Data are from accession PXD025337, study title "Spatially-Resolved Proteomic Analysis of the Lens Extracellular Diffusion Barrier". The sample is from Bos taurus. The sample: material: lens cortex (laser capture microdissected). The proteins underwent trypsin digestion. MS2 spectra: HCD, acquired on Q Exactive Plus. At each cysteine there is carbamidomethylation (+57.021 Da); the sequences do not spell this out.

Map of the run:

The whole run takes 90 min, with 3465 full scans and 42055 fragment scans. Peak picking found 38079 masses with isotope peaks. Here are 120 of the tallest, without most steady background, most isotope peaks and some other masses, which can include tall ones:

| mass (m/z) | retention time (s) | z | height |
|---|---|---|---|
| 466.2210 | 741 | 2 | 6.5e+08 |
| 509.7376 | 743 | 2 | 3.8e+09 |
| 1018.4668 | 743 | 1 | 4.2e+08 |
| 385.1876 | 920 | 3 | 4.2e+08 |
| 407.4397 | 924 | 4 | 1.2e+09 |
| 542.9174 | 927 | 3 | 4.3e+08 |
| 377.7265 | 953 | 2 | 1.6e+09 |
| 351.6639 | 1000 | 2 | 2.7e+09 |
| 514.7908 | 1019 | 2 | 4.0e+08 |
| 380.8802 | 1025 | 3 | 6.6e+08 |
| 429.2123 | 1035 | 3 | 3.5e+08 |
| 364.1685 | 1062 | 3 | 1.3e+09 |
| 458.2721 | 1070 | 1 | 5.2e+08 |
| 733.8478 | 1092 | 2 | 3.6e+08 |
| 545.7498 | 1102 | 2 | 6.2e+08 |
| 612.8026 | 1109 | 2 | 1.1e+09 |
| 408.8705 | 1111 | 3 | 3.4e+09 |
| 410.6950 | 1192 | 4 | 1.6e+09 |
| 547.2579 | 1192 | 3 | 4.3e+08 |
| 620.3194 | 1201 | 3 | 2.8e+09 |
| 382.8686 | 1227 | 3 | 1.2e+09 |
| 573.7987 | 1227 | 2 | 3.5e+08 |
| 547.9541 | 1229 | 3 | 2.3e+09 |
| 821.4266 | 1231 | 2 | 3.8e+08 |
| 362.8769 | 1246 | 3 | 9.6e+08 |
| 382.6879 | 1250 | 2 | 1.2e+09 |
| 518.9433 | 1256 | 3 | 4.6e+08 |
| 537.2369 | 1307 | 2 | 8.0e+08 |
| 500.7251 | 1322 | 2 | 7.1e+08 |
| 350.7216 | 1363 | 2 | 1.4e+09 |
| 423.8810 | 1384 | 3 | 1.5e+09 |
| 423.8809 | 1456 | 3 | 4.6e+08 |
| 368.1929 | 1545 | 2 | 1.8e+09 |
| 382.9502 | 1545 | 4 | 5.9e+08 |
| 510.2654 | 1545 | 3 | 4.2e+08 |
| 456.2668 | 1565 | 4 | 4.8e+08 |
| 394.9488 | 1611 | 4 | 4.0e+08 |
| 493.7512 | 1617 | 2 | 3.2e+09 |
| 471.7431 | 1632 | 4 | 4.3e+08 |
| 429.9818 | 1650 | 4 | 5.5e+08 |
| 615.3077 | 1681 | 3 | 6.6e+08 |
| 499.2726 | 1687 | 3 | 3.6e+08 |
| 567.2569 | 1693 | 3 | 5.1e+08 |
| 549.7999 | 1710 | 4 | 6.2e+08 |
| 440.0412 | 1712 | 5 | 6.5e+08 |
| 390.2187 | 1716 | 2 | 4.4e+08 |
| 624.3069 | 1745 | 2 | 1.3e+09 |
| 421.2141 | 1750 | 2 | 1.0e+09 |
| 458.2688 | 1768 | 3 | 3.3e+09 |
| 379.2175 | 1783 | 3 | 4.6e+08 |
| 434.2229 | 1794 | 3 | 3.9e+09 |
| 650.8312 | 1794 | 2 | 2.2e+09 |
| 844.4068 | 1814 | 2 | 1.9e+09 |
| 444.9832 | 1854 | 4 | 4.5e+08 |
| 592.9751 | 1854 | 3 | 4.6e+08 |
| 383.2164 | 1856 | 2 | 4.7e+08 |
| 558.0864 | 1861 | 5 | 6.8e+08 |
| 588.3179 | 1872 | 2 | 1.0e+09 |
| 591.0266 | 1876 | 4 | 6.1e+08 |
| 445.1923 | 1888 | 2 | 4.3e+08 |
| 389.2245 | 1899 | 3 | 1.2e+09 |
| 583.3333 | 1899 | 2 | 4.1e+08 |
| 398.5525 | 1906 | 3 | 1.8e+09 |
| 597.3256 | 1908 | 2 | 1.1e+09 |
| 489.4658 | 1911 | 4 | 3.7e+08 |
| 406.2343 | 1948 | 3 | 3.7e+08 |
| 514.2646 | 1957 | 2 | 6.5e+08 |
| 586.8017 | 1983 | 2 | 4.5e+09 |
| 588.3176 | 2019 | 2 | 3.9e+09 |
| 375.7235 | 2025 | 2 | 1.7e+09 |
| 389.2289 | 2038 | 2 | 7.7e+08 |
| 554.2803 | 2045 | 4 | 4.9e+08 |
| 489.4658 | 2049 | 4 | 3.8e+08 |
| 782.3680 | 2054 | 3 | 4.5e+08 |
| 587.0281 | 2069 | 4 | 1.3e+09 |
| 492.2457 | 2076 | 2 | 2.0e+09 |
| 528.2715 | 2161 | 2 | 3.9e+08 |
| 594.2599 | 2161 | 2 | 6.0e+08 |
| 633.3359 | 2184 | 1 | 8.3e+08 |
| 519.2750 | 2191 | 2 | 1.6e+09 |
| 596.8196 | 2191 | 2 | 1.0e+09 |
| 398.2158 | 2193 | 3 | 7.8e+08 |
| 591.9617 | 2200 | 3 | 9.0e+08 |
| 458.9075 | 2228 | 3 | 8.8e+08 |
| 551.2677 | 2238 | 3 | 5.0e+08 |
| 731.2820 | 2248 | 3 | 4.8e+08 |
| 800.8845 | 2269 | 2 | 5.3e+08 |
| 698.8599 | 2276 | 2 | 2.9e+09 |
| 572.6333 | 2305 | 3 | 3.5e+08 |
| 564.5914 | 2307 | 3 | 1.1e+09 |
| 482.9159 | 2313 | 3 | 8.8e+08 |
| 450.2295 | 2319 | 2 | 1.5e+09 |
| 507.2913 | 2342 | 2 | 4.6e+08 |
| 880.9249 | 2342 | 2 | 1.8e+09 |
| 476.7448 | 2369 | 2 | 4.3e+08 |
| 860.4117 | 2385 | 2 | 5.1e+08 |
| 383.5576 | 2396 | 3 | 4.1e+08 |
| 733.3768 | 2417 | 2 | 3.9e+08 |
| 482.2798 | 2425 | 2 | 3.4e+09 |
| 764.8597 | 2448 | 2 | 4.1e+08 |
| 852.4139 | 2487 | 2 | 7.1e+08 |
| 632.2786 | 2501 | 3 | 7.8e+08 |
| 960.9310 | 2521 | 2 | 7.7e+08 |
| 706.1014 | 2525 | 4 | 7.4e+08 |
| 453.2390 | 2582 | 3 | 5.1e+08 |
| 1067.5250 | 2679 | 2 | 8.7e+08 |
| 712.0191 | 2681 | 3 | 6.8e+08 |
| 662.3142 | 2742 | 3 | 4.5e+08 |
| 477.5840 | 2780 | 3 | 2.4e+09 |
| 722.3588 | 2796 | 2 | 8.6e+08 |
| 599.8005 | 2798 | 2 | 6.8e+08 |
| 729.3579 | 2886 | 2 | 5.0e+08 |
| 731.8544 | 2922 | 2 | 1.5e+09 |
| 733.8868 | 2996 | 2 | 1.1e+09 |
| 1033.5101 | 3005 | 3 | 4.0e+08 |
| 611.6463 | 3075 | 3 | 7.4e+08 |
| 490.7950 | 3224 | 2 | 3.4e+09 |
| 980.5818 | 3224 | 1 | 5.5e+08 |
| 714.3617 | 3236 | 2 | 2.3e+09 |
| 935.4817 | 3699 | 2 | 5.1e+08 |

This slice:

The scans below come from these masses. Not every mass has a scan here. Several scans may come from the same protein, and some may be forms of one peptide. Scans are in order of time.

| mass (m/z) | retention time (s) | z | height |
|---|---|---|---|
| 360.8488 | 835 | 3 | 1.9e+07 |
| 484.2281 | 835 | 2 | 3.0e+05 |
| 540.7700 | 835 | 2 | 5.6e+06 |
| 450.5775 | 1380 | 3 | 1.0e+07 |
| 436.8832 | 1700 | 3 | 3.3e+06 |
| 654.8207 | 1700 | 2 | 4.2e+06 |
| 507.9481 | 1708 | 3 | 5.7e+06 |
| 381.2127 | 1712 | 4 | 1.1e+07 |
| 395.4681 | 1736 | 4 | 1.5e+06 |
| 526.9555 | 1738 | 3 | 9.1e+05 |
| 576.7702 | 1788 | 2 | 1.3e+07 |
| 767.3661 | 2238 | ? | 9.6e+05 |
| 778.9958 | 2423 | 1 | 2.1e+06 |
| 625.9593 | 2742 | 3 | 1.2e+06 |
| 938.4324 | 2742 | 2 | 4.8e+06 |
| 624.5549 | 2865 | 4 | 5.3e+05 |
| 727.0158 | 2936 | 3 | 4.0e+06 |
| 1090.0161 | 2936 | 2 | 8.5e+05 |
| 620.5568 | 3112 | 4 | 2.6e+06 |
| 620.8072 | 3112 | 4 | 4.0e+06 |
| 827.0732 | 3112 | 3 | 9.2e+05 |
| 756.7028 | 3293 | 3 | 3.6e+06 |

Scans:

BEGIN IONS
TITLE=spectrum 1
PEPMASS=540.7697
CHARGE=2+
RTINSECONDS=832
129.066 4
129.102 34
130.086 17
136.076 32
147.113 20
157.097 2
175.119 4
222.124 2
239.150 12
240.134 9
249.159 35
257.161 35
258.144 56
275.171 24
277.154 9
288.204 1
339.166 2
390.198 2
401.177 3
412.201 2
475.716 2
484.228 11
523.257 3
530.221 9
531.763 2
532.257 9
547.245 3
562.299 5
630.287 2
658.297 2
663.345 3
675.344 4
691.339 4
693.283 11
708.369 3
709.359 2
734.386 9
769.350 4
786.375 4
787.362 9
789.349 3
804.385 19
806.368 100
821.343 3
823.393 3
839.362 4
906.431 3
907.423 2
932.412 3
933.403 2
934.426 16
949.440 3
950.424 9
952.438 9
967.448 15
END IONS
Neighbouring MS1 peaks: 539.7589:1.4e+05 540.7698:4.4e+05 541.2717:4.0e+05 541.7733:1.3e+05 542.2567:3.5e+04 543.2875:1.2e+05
Proposed peptide: LYEREDQK
Confidence: 99%
Runners-up: none
From: Gamma-crystallin C (CRYGC, Q28088)
Labelled peaks: y1-H2O 129.102; y1-NH3 130.086; immonium Y 136.076; y1 147.113; a2 249.159; y2-H2O 257.161; y2-NH3 258.144; y2 275.171; b2 277.154; y3 390.198; RED internal 401.177; y7-NH3^2+ 475.716; y7^2+ 484.228; ERED internal 530.221; precursor-H2O^2+ 531.763; precursor-NH3^2+ 532.257; b4 562.299; a5 663.345; y5 675.344; b5 691.339; y6-H2O 786.375; y6-NH3 787.362; y6 804.385; b6 806.368; a7 906.431; b7 934.426; y7-H2O 949.440; y7-NH3 950.424; y7 967.448

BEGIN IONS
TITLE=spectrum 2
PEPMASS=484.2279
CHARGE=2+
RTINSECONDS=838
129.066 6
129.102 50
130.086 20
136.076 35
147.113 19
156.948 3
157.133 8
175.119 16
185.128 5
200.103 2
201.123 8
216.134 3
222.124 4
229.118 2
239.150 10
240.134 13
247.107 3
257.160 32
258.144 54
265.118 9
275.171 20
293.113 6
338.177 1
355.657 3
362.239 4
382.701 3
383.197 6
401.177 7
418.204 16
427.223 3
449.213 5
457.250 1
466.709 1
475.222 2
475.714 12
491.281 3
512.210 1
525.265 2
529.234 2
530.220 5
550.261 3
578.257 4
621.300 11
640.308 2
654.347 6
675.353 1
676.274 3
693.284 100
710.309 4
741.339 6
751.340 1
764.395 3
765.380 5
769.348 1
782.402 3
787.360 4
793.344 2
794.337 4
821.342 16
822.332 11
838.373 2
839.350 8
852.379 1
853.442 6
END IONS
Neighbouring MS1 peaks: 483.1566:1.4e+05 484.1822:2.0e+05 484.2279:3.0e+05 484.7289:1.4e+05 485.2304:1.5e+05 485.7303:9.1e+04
Relative to scan 1, the neutral mass is about 113.08 Da lighter. The two peak together, so the shorter may have broken off the longer in the ion source. The peaks in common include scan 1's y1 and y2. Shifted by that mass: that scan's b4 to 449.213 (b3 here), b5 to 578.257 (b4 here), b6 to 693.284 (b5 here), b7 to 821.342 (b6 here).
Proposed peptide: YEREDQK
Confidence: 95%
Runners-up: none
From: Gamma-crystallin C (CRYGC, Q28088)
Labelled peaks: y1-H2O 129.102; y1-NH3 130.086; immonium Y 136.076; y1 147.113; y2-H2O 257.160; y2-NH3 258.144; a2 265.118; y2 275.171; b2 293.113; y5^2+ 338.177; RED internal 401.177; b3 449.213; precursor-H2O^2+ 475.222; precursor-NH3^2+ 475.714; REDQ internal 529.234; ERED internal 530.220; a4 550.261; b4 578.257; b5 693.284; y6-NH3 787.360; a6 793.344; b6 821.342

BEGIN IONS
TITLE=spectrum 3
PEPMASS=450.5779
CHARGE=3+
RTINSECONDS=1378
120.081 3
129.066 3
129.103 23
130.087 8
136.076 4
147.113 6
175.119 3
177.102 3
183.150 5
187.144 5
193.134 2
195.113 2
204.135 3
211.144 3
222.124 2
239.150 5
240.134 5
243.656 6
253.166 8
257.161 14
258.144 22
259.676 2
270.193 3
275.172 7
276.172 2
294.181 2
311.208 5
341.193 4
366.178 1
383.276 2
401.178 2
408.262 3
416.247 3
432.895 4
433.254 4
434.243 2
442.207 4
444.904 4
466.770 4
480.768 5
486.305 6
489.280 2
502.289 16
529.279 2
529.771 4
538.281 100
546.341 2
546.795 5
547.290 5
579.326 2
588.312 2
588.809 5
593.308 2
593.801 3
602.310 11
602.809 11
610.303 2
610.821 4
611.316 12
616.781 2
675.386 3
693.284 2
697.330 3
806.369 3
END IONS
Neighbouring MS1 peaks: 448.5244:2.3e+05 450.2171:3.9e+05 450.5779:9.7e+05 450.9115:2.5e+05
Against scan 1, the neutral mass is about 269.19 Da heavier. The peaks in common include that scan's y1 and y2. Shifted by that mass: that scan's b2 to 546.341 (b4 here).
Proposed peptide: LRLYEREDQK
Confidence: 99%
Runners-up: none
From: Gamma-crystallin C (CRYGC, Q28088)
Labelled peaks: y1-H2O 129.103; y1-NH3 130.087; immonium Y 136.076; y1 147.113; b2-NH3 253.166; y2-H2O 257.161; y2-NH3 258.144; b2 270.193; y2 275.172; b3 383.276; RED internal 401.178; b6^2+ 416.247; RLY internal 433.254; precursor-NH3^3+ 444.904; b7^2+ 480.768; b8-H2O^2+ 529.279; b8-NH3^2+ 529.771; b8^2+ 538.281; b4 546.341; b9-H2O^2+ 593.308; b9-NH3^2+ 593.801; b9^2+ 602.310; b9^2+ M+1 602.809; y9-NH3^2+ 610.303; b5 675.386

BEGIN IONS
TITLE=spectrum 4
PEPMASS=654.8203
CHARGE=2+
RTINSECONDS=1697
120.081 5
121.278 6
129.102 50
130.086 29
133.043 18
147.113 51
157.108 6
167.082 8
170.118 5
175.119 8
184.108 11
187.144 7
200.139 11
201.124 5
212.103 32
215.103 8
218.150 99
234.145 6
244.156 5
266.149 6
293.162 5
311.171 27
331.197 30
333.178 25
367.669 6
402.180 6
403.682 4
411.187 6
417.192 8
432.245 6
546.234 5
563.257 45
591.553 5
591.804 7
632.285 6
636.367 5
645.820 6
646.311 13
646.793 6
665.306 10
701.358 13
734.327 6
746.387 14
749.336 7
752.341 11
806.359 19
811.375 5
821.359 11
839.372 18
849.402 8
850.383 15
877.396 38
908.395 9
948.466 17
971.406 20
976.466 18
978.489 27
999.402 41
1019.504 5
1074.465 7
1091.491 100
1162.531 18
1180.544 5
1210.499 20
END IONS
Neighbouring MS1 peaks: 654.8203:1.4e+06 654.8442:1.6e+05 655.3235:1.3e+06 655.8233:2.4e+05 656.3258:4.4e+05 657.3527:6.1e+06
Proposed peptide: RYQDWGAVDAK
Confidence: 99%
Runners-up: none
From: Gamma-crystallin C (CRYGC, Q28088)
Labelled peaks: y1-H2O 129.102; y1-NH3 130.086; y1 147.113; y2-H2O 200.139; y2-NH3 201.124; VD internal 215.103; y2 218.150; y3 333.178; b6^2+ 403.682; y4 432.245; b4-NH3 546.234; b4 563.257; precursor-H2O^2+ 645.820; precursor-NH3^2+ 646.311; y7 746.387; b5 749.336; b6 806.359; a7 849.402; b7 877.396; a8 948.466; b8 976.466; b9-NH3 1074.465; b9 1091.491; b10 1162.531

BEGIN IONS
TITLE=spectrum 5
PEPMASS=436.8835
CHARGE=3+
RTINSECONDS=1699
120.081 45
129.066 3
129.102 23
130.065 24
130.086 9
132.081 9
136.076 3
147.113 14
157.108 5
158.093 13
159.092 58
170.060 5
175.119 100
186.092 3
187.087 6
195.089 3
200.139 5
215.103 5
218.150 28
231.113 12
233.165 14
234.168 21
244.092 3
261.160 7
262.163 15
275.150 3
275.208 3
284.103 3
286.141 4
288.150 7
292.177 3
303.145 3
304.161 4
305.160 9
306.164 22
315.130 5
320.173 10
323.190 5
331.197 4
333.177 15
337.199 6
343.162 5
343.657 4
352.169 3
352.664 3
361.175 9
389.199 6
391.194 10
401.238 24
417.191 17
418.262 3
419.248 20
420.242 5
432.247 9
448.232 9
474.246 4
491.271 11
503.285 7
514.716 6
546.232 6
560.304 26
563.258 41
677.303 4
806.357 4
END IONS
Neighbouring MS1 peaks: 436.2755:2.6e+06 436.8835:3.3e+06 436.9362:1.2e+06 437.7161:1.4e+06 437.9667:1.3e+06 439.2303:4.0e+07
The same neutral mass as scan 4, in a different charge state and at about the same time. The peaks in common include that scan's b4, b6, y1, y2, y3 and y4.
Proposed peptide: RYQDWGAVDAK
Confidence: 99%
Runners-up: none
From: Gamma-crystallin C (CRYGC, Q28088)
Labelled peaks: y1-H2O 129.102; y1-NH3 130.086; immonium Y 136.076; y1 147.113; immonium W 159.092; y2-H2O 200.139; y2 218.150; AVD internal 286.141; a2 292.177; b2-NH3 303.145; b2 320.173; y3 333.177; GAVD internal 343.162; y4 432.247; b3 448.232; y5 503.285; b4-NH3 546.232; y6 560.304; b4 563.258; b6 806.357

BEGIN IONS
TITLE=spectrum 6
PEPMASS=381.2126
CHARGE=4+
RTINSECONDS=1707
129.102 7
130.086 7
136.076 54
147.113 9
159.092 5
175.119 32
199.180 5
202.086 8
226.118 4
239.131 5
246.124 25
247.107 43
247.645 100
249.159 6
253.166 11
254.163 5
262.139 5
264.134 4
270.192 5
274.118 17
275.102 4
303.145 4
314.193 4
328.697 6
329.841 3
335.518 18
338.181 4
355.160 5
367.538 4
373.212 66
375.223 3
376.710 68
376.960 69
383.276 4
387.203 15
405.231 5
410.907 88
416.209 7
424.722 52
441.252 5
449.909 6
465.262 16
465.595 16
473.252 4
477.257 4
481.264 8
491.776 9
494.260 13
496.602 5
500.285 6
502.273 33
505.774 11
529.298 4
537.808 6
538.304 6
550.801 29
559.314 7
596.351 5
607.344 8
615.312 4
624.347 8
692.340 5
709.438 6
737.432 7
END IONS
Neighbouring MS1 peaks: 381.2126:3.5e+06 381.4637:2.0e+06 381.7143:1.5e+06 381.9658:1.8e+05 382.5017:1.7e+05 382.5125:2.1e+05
Proposed peptide: QYLLRPQEYRR
Confidence: 99%
Runners-up: none
From: Gamma-crystallin C (CRYGC, Q28088)
Labelled peaks: immonium Y 136.076; y1 175.119; PQ internal 226.118; y3-NH3^2+ 239.131; y3^2+ 247.645; RP internal 254.163; a2 264.134; LR internal 270.192; b2-H2O 274.118; b2-NH3 275.102; y2-NH3 314.193; b5-H2O^2+ 328.697; y7^3+ 335.518; PQE internal 355.160; y8^3+ 373.212; precursor-H2O^4+ 376.710; precursor-H2O^4+ M+1 376.960; LLR internal 383.276; b3-H2O 387.203; y9^3+ 410.907; y6-NH3^2+ 416.209; y6^2+ 424.722; b7-H2O^2+ 441.252; b10^3+ 449.909; y10^3+ 465.262; y10^3+ M+1 465.595; y3-NH3 477.257; y7-NH3^2+ 494.260; b4-H2O 500.285; b8-H2O^2+ 505.774; y8-NH3^2+ 550.801; y8^2+ 559.314; y9-NH3^2+ 607.344

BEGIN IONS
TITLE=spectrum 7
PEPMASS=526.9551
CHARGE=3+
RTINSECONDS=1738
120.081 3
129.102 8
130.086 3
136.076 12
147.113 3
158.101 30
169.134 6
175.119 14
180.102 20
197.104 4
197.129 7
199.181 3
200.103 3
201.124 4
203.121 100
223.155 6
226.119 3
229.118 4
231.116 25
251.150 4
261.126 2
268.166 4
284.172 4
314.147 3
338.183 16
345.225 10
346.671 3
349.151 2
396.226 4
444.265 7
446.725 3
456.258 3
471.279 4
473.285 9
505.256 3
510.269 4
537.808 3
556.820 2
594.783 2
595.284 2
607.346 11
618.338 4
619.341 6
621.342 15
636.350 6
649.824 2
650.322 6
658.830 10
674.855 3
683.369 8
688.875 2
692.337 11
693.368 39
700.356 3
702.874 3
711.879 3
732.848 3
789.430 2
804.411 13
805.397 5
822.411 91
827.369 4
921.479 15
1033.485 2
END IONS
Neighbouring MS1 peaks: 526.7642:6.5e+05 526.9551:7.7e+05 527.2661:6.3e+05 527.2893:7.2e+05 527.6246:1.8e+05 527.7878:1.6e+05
Proposed peptide: GRQYLLRPQEYR
Confidence: 99%
Runners-up: none
From: Gamma-crystallin C (CRYGC, Q28088)
Labelled peaks: immonium Y 136.076; y1 175.119; b2-NH3 197.104; y2 338.183; y5^2+ 346.671; b7^2+ 444.265; b4 505.256; y8^2+ 537.808; b9^2+ 556.820; y4 595.284; b5 618.338; y9^2+ 619.341; b10^2+ 621.342; y10-NH3^2+ 674.855; y10^2+ 683.369; y5 692.337; b11^2+ 702.874
Apparently also in the isolation window: MVEGYQGLR (2+), giving b2 231.116; y3 345.225; y4 473.285; y5 636.350; y6 693.368; y7 822.411; y8 921.479

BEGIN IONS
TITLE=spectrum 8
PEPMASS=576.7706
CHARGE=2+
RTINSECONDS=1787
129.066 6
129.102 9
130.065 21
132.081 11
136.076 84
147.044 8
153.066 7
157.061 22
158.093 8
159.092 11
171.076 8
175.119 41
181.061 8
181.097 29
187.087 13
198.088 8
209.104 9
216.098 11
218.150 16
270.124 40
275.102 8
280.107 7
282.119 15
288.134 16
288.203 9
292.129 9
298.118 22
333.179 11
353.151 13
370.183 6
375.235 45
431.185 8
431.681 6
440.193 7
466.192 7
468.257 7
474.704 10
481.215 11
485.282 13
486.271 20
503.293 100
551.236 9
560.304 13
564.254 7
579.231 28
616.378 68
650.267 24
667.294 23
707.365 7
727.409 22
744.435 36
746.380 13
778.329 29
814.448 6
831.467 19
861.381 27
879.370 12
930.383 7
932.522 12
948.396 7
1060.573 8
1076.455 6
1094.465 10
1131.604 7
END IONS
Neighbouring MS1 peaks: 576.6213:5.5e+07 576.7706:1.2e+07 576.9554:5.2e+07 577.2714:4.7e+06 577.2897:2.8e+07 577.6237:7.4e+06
Against scan 4, the neutral mass is about 156.10 Da lighter. The peaks in common include that scan's y2, y3 and y7. Shifted by that mass: that scan's b6 to 650.267 (b5 here).
Proposed peptide: YQDWGAVDAK
Confidence: 99%
Runners-up: none
From: Gamma-crystallin C (CRYGC, Q28088)
Labelled peaks: y1-H2O 129.102; immonium Y 136.076; immonium W 159.092; y2 218.150; b2-NH3 275.102; b2 292.129; y3 333.179; y6 560.304; b5 650.267; y7 746.380

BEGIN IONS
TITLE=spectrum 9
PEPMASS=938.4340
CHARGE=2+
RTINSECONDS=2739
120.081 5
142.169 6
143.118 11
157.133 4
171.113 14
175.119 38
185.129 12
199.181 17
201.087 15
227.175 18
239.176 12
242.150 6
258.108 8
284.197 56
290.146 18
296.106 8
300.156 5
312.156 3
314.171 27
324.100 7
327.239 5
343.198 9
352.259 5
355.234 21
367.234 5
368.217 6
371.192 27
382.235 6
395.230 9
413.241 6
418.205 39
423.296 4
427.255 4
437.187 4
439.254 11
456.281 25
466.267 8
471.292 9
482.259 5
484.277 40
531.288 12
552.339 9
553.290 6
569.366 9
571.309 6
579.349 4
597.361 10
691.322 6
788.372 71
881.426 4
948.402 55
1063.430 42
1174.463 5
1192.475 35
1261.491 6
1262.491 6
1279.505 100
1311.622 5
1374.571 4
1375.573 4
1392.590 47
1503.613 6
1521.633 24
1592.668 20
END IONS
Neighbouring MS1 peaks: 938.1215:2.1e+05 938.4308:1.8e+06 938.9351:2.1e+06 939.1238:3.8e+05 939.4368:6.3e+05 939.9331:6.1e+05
Proposed peptide: GLIAELSEDCPCIQDR
Confidence: 99%
Runners-up: none
From: Gamma-crystallin C (CRYGC, Q28088)
Labelled peaks: a2 143.118; IA-CO internal 157.133; b2 171.113; y1 175.119; IA internal 185.129; LI-CO internal 199.181; AE internal 201.087; LI internal 227.175; IQ internal 242.150; b3 284.197; y2 290.146; IAE internal 314.171; a4 327.239; b4 355.234; y3 418.205; LIAE internal 427.255; a5 456.281; b5-H2O 466.267; b5 484.277; y4 531.288; a6 569.366; b6-H2O 579.349; b6 597.361; y5 691.322; y6 788.372; y7 948.402; y8 1063.430; y9-H2O 1174.463; y9 1192.475; y10-H2O 1261.491; y10-H2O M+1 1262.491; y10 1279.505; y11-H2O 1374.571; y11-NH3 1375.573; y11 1392.590; y12-H2O 1503.613; y12 1521.633; y13 1592.668

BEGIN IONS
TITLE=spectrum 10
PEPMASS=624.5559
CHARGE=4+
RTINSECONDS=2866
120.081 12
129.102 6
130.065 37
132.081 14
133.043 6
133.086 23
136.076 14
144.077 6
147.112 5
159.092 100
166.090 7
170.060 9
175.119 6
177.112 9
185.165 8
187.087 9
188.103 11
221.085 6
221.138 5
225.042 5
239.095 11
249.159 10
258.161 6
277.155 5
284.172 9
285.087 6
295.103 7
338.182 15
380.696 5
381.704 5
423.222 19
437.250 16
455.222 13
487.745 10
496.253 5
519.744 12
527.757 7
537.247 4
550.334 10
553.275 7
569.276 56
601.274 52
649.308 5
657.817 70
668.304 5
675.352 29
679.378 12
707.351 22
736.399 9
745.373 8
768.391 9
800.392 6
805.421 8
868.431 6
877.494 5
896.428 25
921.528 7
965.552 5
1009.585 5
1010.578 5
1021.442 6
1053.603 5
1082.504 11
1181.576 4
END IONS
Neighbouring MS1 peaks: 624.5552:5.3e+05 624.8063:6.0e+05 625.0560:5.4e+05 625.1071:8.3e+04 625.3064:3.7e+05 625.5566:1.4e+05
Proposed peptide: SLHVLEGCWVLYEM[Oxidation]PNYRGR
Confidence: 99%
Runners-up: none
From: Gamma-crystallin C (CRYGC, Q28088)
Labelled peaks: immonium C(cam) 133.043; immonium Y 136.076; immonium W 159.092; y1 175.119; LY-CO internal 249.159; LY internal 277.155; b3 338.182; y6^2+ 381.704; y7-CH4SO^2+ 423.222; b4 437.250; y7^2+ 455.222; y8-CH4SO^2+ 487.745; y8^2+ 519.744; b5 550.334; y9-CH4SO^2+ 569.276; y9^2+ 601.274; y10-NH3^2+ 649.308; y10^2+ 657.817; y11-CH4SO^2+ 675.352; b6 679.378; y11^2+ 707.351; b7 736.399; y6-NH3 745.373; y12-CH4SO^2+ 768.391; y12^2+ 800.392; a8 868.431; b8 896.428; y8-NH3 1021.442; b9 1082.504; b10 1181.576

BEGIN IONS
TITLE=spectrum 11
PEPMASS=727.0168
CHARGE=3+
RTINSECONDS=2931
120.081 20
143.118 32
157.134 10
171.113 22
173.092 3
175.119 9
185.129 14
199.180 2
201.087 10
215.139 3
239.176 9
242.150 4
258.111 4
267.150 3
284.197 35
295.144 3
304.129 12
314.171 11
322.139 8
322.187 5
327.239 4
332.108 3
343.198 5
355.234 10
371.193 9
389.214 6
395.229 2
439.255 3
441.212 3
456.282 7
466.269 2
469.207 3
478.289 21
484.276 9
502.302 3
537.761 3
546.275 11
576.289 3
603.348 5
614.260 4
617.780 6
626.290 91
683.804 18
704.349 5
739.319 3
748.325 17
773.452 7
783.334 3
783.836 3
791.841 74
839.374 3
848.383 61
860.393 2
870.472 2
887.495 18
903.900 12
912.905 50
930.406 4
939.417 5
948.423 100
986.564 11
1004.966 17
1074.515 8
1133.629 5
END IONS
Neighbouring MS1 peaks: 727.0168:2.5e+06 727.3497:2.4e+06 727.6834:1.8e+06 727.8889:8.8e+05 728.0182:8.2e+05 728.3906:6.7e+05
Compared with scan 9, this peptide measures about 303.18 Da heavier. Shared peaks include that scan's b2, b3, b4, b5 and y1.
Proposed peptide: GLIAELSEDCPCIQDRFR
Confidence: 99%
Runners-up: none
From: Gamma-crystallin C (CRYGC, Q28088)
Labelled peaks: immonium F 120.081; a2 143.118; IA-CO internal 157.134; b2 171.113; AE-CO internal 173.092; y1 175.119; IA internal 185.129; AE internal 201.087; IQ internal 242.150; b3 284.197; IAE internal 314.171; y2 322.187; a4 327.239; SED internal 332.108; b4 355.234; a5 456.282; b5-H2O 466.269; y3 478.289; b5 484.276; y8-NH3^2+ 537.761; y8^2+ 546.275; y4-NH3 576.289; PCIQD internal 614.260; y9-NH3^2+ 617.780; y9^2+ 626.290; y10^2+ 683.804; y5-NH3 704.349; y11-H2O^2+ 739.319; y11^2+ 748.325; y12-NH3^2+ 783.334; y12-NH3^2+ M+1 783.836; y12^2+ 791.841; y13-H2O^2+ 839.374; y13^2+ 848.383; y14-H2O^2+ 903.900; y14^2+ 912.905; y15-H2O^2+ 939.417; y15^2+ 948.423; y16^2+ 1004.966; y8-NH3 1074.515
Apparently also in the isolation window: SSFFVNGLTLGGQK (2+), giving b3 322.139; y4 389.214; b4 469.207; y5 502.302; y6 603.348; y8 773.452; y9 887.495; y10 986.564; y11 1133.629

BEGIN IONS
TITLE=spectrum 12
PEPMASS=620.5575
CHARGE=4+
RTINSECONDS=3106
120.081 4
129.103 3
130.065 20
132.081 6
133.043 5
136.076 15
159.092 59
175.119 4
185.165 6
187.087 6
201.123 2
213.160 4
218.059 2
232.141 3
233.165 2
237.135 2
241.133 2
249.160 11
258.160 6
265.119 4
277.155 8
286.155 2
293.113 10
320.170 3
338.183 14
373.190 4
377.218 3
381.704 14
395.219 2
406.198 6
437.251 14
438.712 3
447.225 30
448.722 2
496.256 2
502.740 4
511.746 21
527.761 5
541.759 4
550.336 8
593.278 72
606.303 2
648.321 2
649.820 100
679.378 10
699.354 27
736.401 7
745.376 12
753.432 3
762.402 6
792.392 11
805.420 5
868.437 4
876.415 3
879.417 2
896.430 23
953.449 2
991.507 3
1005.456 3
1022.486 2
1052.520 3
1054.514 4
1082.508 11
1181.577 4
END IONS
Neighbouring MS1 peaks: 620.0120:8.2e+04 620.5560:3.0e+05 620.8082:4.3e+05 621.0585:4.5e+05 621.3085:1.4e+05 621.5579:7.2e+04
Relative to scan 10, the neutral mass is about 15.99 Da lighter. Recurring here: scan 10's b5, b6, b7, b8, b9, b10, y1 and y6^2+. Moved by the same mass, divided by the ion's charge: that scan's y7^2+ to 447.225, y8^2+ to 511.746, y9^2+ to 593.278, y10^2+ to 649.820, y11^2+ to 699.354.
Proposed peptide: SLHVLEGCWVLYEMPNYRGR
Confidence: 99%
Runners-up: none
From: Gamma-crystallin C (CRYGC, Q28088)
Labelled peaks: immonium C(cam) 133.043; immonium Y 136.076; immonium W 159.092; y1 175.119; VL-CO internal 185.165; b2 201.123; VL internal 213.160; GC internal 218.059; y2 232.141; HV internal 237.135; LY-CO internal 249.160; WV-CO internal 258.160; YE-CO internal 265.119; LY internal 277.155; WV internal 286.155; YE internal 293.113; b3-H2O 320.170; b3 338.183; y6-NH3^2+ 373.190; y6^2+ 381.704; LYE internal 406.198; b4 437.251; y7-NH3^2+ 438.712; y7^2+ 447.225; b8^2+ 448.722; y8-H2O^2+ 502.740; y8^2+ 511.746; b9^2+ 541.759; b5 550.336; y9^2+ 593.278; y5-NH3 648.321; y10^2+ 649.820; b6 679.378; y11^2+ 699.354; b7 736.401; y6-NH3 745.376; y6 762.402; y12^2+ 792.392; a8 868.437; y7-NH3 876.415; b8 896.430; y8-NH3 1005.456; y8 1022.486; a9 1054.514; b9 1082.508; b10 1181.577

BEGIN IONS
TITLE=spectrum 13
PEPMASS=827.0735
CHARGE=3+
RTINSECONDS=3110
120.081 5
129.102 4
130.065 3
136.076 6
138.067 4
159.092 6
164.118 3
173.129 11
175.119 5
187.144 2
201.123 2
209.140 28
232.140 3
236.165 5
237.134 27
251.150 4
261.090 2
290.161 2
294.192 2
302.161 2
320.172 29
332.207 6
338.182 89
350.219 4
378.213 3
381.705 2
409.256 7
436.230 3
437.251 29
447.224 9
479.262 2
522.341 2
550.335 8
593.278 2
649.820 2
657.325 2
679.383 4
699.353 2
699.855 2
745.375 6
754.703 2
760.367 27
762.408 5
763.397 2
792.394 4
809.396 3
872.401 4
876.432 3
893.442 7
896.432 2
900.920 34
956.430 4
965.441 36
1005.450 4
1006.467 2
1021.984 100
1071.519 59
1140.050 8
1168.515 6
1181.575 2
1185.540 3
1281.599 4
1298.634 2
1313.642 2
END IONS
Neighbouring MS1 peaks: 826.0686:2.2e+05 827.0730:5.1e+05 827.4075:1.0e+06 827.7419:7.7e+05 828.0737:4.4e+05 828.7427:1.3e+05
Same neutral mass as scan 12, at another charge and at about the same time. Shared peaks include scan 12's y2, y6, y6^2+, y7^2+, y9^2+, y10^2+, y11^2+ and y12^2+.
Proposed peptide: SLHVLEGCWVLYEMPNYRGR
Confidence: 99%
Runners-up: none
From: Gamma-crystallin C (CRYGC, Q28088)
Labelled peaks: immonium Y 136.076; immonium W 159.092; a2 173.129; y1 175.119; b2 201.123; HV-CO internal 209.140; y2 232.140; HV internal 237.134; LH internal 251.150; EM internal 261.090; b3-H2O 320.172; b3 338.182; LHV internal 350.219; y6^2+ 381.705; a4 409.256; b4 437.251; y7^2+ 447.224; HVLE internal 479.262; a5 522.341; b5 550.335; y9^2+ 593.278; y10^2+ 649.820; b6 679.383; y11^2+ 699.353; y11^2+ M+1 699.855; y6-NH3 745.375; y18^3+ 760.367; y6 762.408; y12^2+ 792.394; y13^2+ 872.401; y7 893.442; b8 896.432; y14^2+ 900.920; y15^2+ 965.441; y8-NH3 1005.450; y16^2+ 1021.984; y17^2+ 1071.519; y18^2+ 1140.050; y9-NH3 1168.515; b10 1181.575; y9 1185.540; y10-NH3 1281.599; y10 1298.634

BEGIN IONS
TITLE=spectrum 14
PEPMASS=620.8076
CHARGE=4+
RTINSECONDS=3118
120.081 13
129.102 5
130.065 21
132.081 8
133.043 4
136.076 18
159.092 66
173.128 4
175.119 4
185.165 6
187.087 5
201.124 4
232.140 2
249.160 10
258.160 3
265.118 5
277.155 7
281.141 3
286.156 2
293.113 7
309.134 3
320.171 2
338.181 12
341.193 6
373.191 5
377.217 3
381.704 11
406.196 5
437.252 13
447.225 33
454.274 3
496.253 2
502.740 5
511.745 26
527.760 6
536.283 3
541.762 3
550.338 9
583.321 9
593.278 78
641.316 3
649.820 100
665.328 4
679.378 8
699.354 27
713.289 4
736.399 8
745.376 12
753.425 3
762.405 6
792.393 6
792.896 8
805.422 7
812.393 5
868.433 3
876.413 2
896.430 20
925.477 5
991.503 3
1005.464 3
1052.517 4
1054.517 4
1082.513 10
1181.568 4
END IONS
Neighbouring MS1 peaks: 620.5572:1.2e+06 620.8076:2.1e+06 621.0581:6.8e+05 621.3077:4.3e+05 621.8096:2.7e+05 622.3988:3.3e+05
Proposed peptide: SLHVLEGCWVLYEMPNYRGR selected as M+1
Confidence: 99%
Runners-up: none
From: Gamma-crystallin C (CRYGC, Q28088)
Labelled peaks: immonium C(cam) 133.043; immonium Y 136.076; immonium W 159.092; a2 173.128; y1 175.119; b2 201.124; y2 232.140; LY-CO internal 249.160; WV-CO internal 258.160; YE-CO internal 265.118; LY internal 277.155; WV internal 286.156; YE internal 293.113; b3-H2O 320.171; b3 338.181; y6-NH3^2+ 373.191; y6^2+ 381.704; LYE internal 406.196; b4 437.252; y7^2+ 447.225; y8-H2O^2+ 502.740; y8^2+ 511.745; b9^2+ 541.762; b5 550.338; y9^2+ 593.278; y10^2+ 649.820; b6 679.378; y11^2+ 699.354; b7 736.399; y6-NH3 745.376; y6 762.405; y12^2+ 792.393; y12^2+ M+1 792.896; a8 868.433; y7-NH3 876.413; b8 896.430; y8-NH3 1005.464; a9 1054.517; b9 1082.513; b10 1181.568

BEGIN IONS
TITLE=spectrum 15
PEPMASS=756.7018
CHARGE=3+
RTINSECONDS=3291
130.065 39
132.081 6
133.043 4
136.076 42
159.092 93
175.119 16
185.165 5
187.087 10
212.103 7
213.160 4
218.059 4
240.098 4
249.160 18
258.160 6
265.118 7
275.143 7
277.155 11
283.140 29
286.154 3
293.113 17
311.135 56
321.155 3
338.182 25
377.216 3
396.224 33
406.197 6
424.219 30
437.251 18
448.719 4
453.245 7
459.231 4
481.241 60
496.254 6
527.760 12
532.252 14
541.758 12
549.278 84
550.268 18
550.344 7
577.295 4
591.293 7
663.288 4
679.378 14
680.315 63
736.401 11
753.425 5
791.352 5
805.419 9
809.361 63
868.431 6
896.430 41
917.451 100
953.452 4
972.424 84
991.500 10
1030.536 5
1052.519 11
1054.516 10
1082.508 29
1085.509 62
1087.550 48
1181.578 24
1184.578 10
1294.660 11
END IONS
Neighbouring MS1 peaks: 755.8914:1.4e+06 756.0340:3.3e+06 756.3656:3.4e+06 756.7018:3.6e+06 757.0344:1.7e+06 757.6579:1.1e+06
Proposed peptide: SLHVLEGCWVLYEMPNYR selected as M+2
Confidence: 99%
Runners-up: none
From: Gamma-crystallin C (CRYGC, Q28088)
Labelled peaks: immonium C(cam) 133.043; immonium Y 136.076; immonium W 159.092; y1 175.119; VL-CO internal 185.165; PN internal 212.103; VL internal 213.160; GC internal 218.059; LY-CO internal 249.160; WV-CO internal 258.160; YE-CO internal 265.118; y4^2+ 275.143; LY internal 277.155; WV internal 286.154; YE internal 293.113; y2-NH3 321.155; b3 338.182; LYE internal 406.197; b4 437.251; b8^2+ 448.719; y4-NH3 532.252; b9^2+ 541.758; y4 549.278; b10^2+ 591.293; y5-NH3 663.288; b6 679.378; y5 680.315; b7 736.401; y6-H2O 791.352; y6 809.361; a8 868.431; b8 896.430; y7 972.424; a9 1054.516; b9 1082.508; y8 1085.509; b10 1181.578; y9 1184.578; b11 1294.660

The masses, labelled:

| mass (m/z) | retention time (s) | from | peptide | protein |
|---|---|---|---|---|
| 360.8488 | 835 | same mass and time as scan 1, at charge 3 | LYEREDQK | CRYGC |
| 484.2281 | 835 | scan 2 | YEREDQK | CRYGC |
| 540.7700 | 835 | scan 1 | LYEREDQK | CRYGC |
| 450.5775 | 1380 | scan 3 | LRLYEREDQK | CRYGC |
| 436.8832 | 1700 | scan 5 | RYQDWGAVDAK | CRYGC |
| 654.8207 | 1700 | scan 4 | RYQDWGAVDAK | CRYGC |
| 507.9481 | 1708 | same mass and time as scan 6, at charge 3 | QYLLRPQEYRR | CRYGC |
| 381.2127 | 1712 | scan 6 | QYLLRPQEYRR | CRYGC |
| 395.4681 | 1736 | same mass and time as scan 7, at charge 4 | GRQYLLRPQEYR | CRYGC |
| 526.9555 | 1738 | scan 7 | GRQYLLRPQEYR | CRYGC |
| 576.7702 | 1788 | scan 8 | YQDWGAVDAK | CRYGC |
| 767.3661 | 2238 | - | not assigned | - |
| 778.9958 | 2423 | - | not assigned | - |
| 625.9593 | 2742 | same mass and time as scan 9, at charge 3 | GLIAELSEDCPCIQDR | CRYGC |
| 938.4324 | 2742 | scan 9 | GLIAELSEDCPCIQDR | CRYGC |
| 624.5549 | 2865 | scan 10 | SLHVLEGCWVLYEM[Oxidation]PNYRGR | CRYGC |
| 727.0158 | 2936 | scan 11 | GLIAELSEDCPCIQDRFR | CRYGC |
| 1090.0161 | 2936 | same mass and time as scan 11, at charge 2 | GLIAELSEDCPCIQDRFR | CRYGC |
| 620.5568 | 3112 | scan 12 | SLHVLEGCWVLYEMPNYRGR | CRYGC |
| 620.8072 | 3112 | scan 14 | SLHVLEGCWVLYEMPNYRGR selected as M+1 | CRYGC |
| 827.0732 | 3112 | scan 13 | SLHVLEGCWVLYEMPNYRGR | CRYGC |
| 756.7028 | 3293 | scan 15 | SLHVLEGCWVLYEMPNYR selected as M+2 | CRYGC |

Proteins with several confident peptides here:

- Scans 1, 2, 3, 4, 5, 6, 7, 8, 9, 10, 11, 12, 13, 14 and 15: 11 peptides of Gamma-crystallin C (CRYGC, Q28088). These scans cover residues 90-117 and 123-163 of its 174 residues.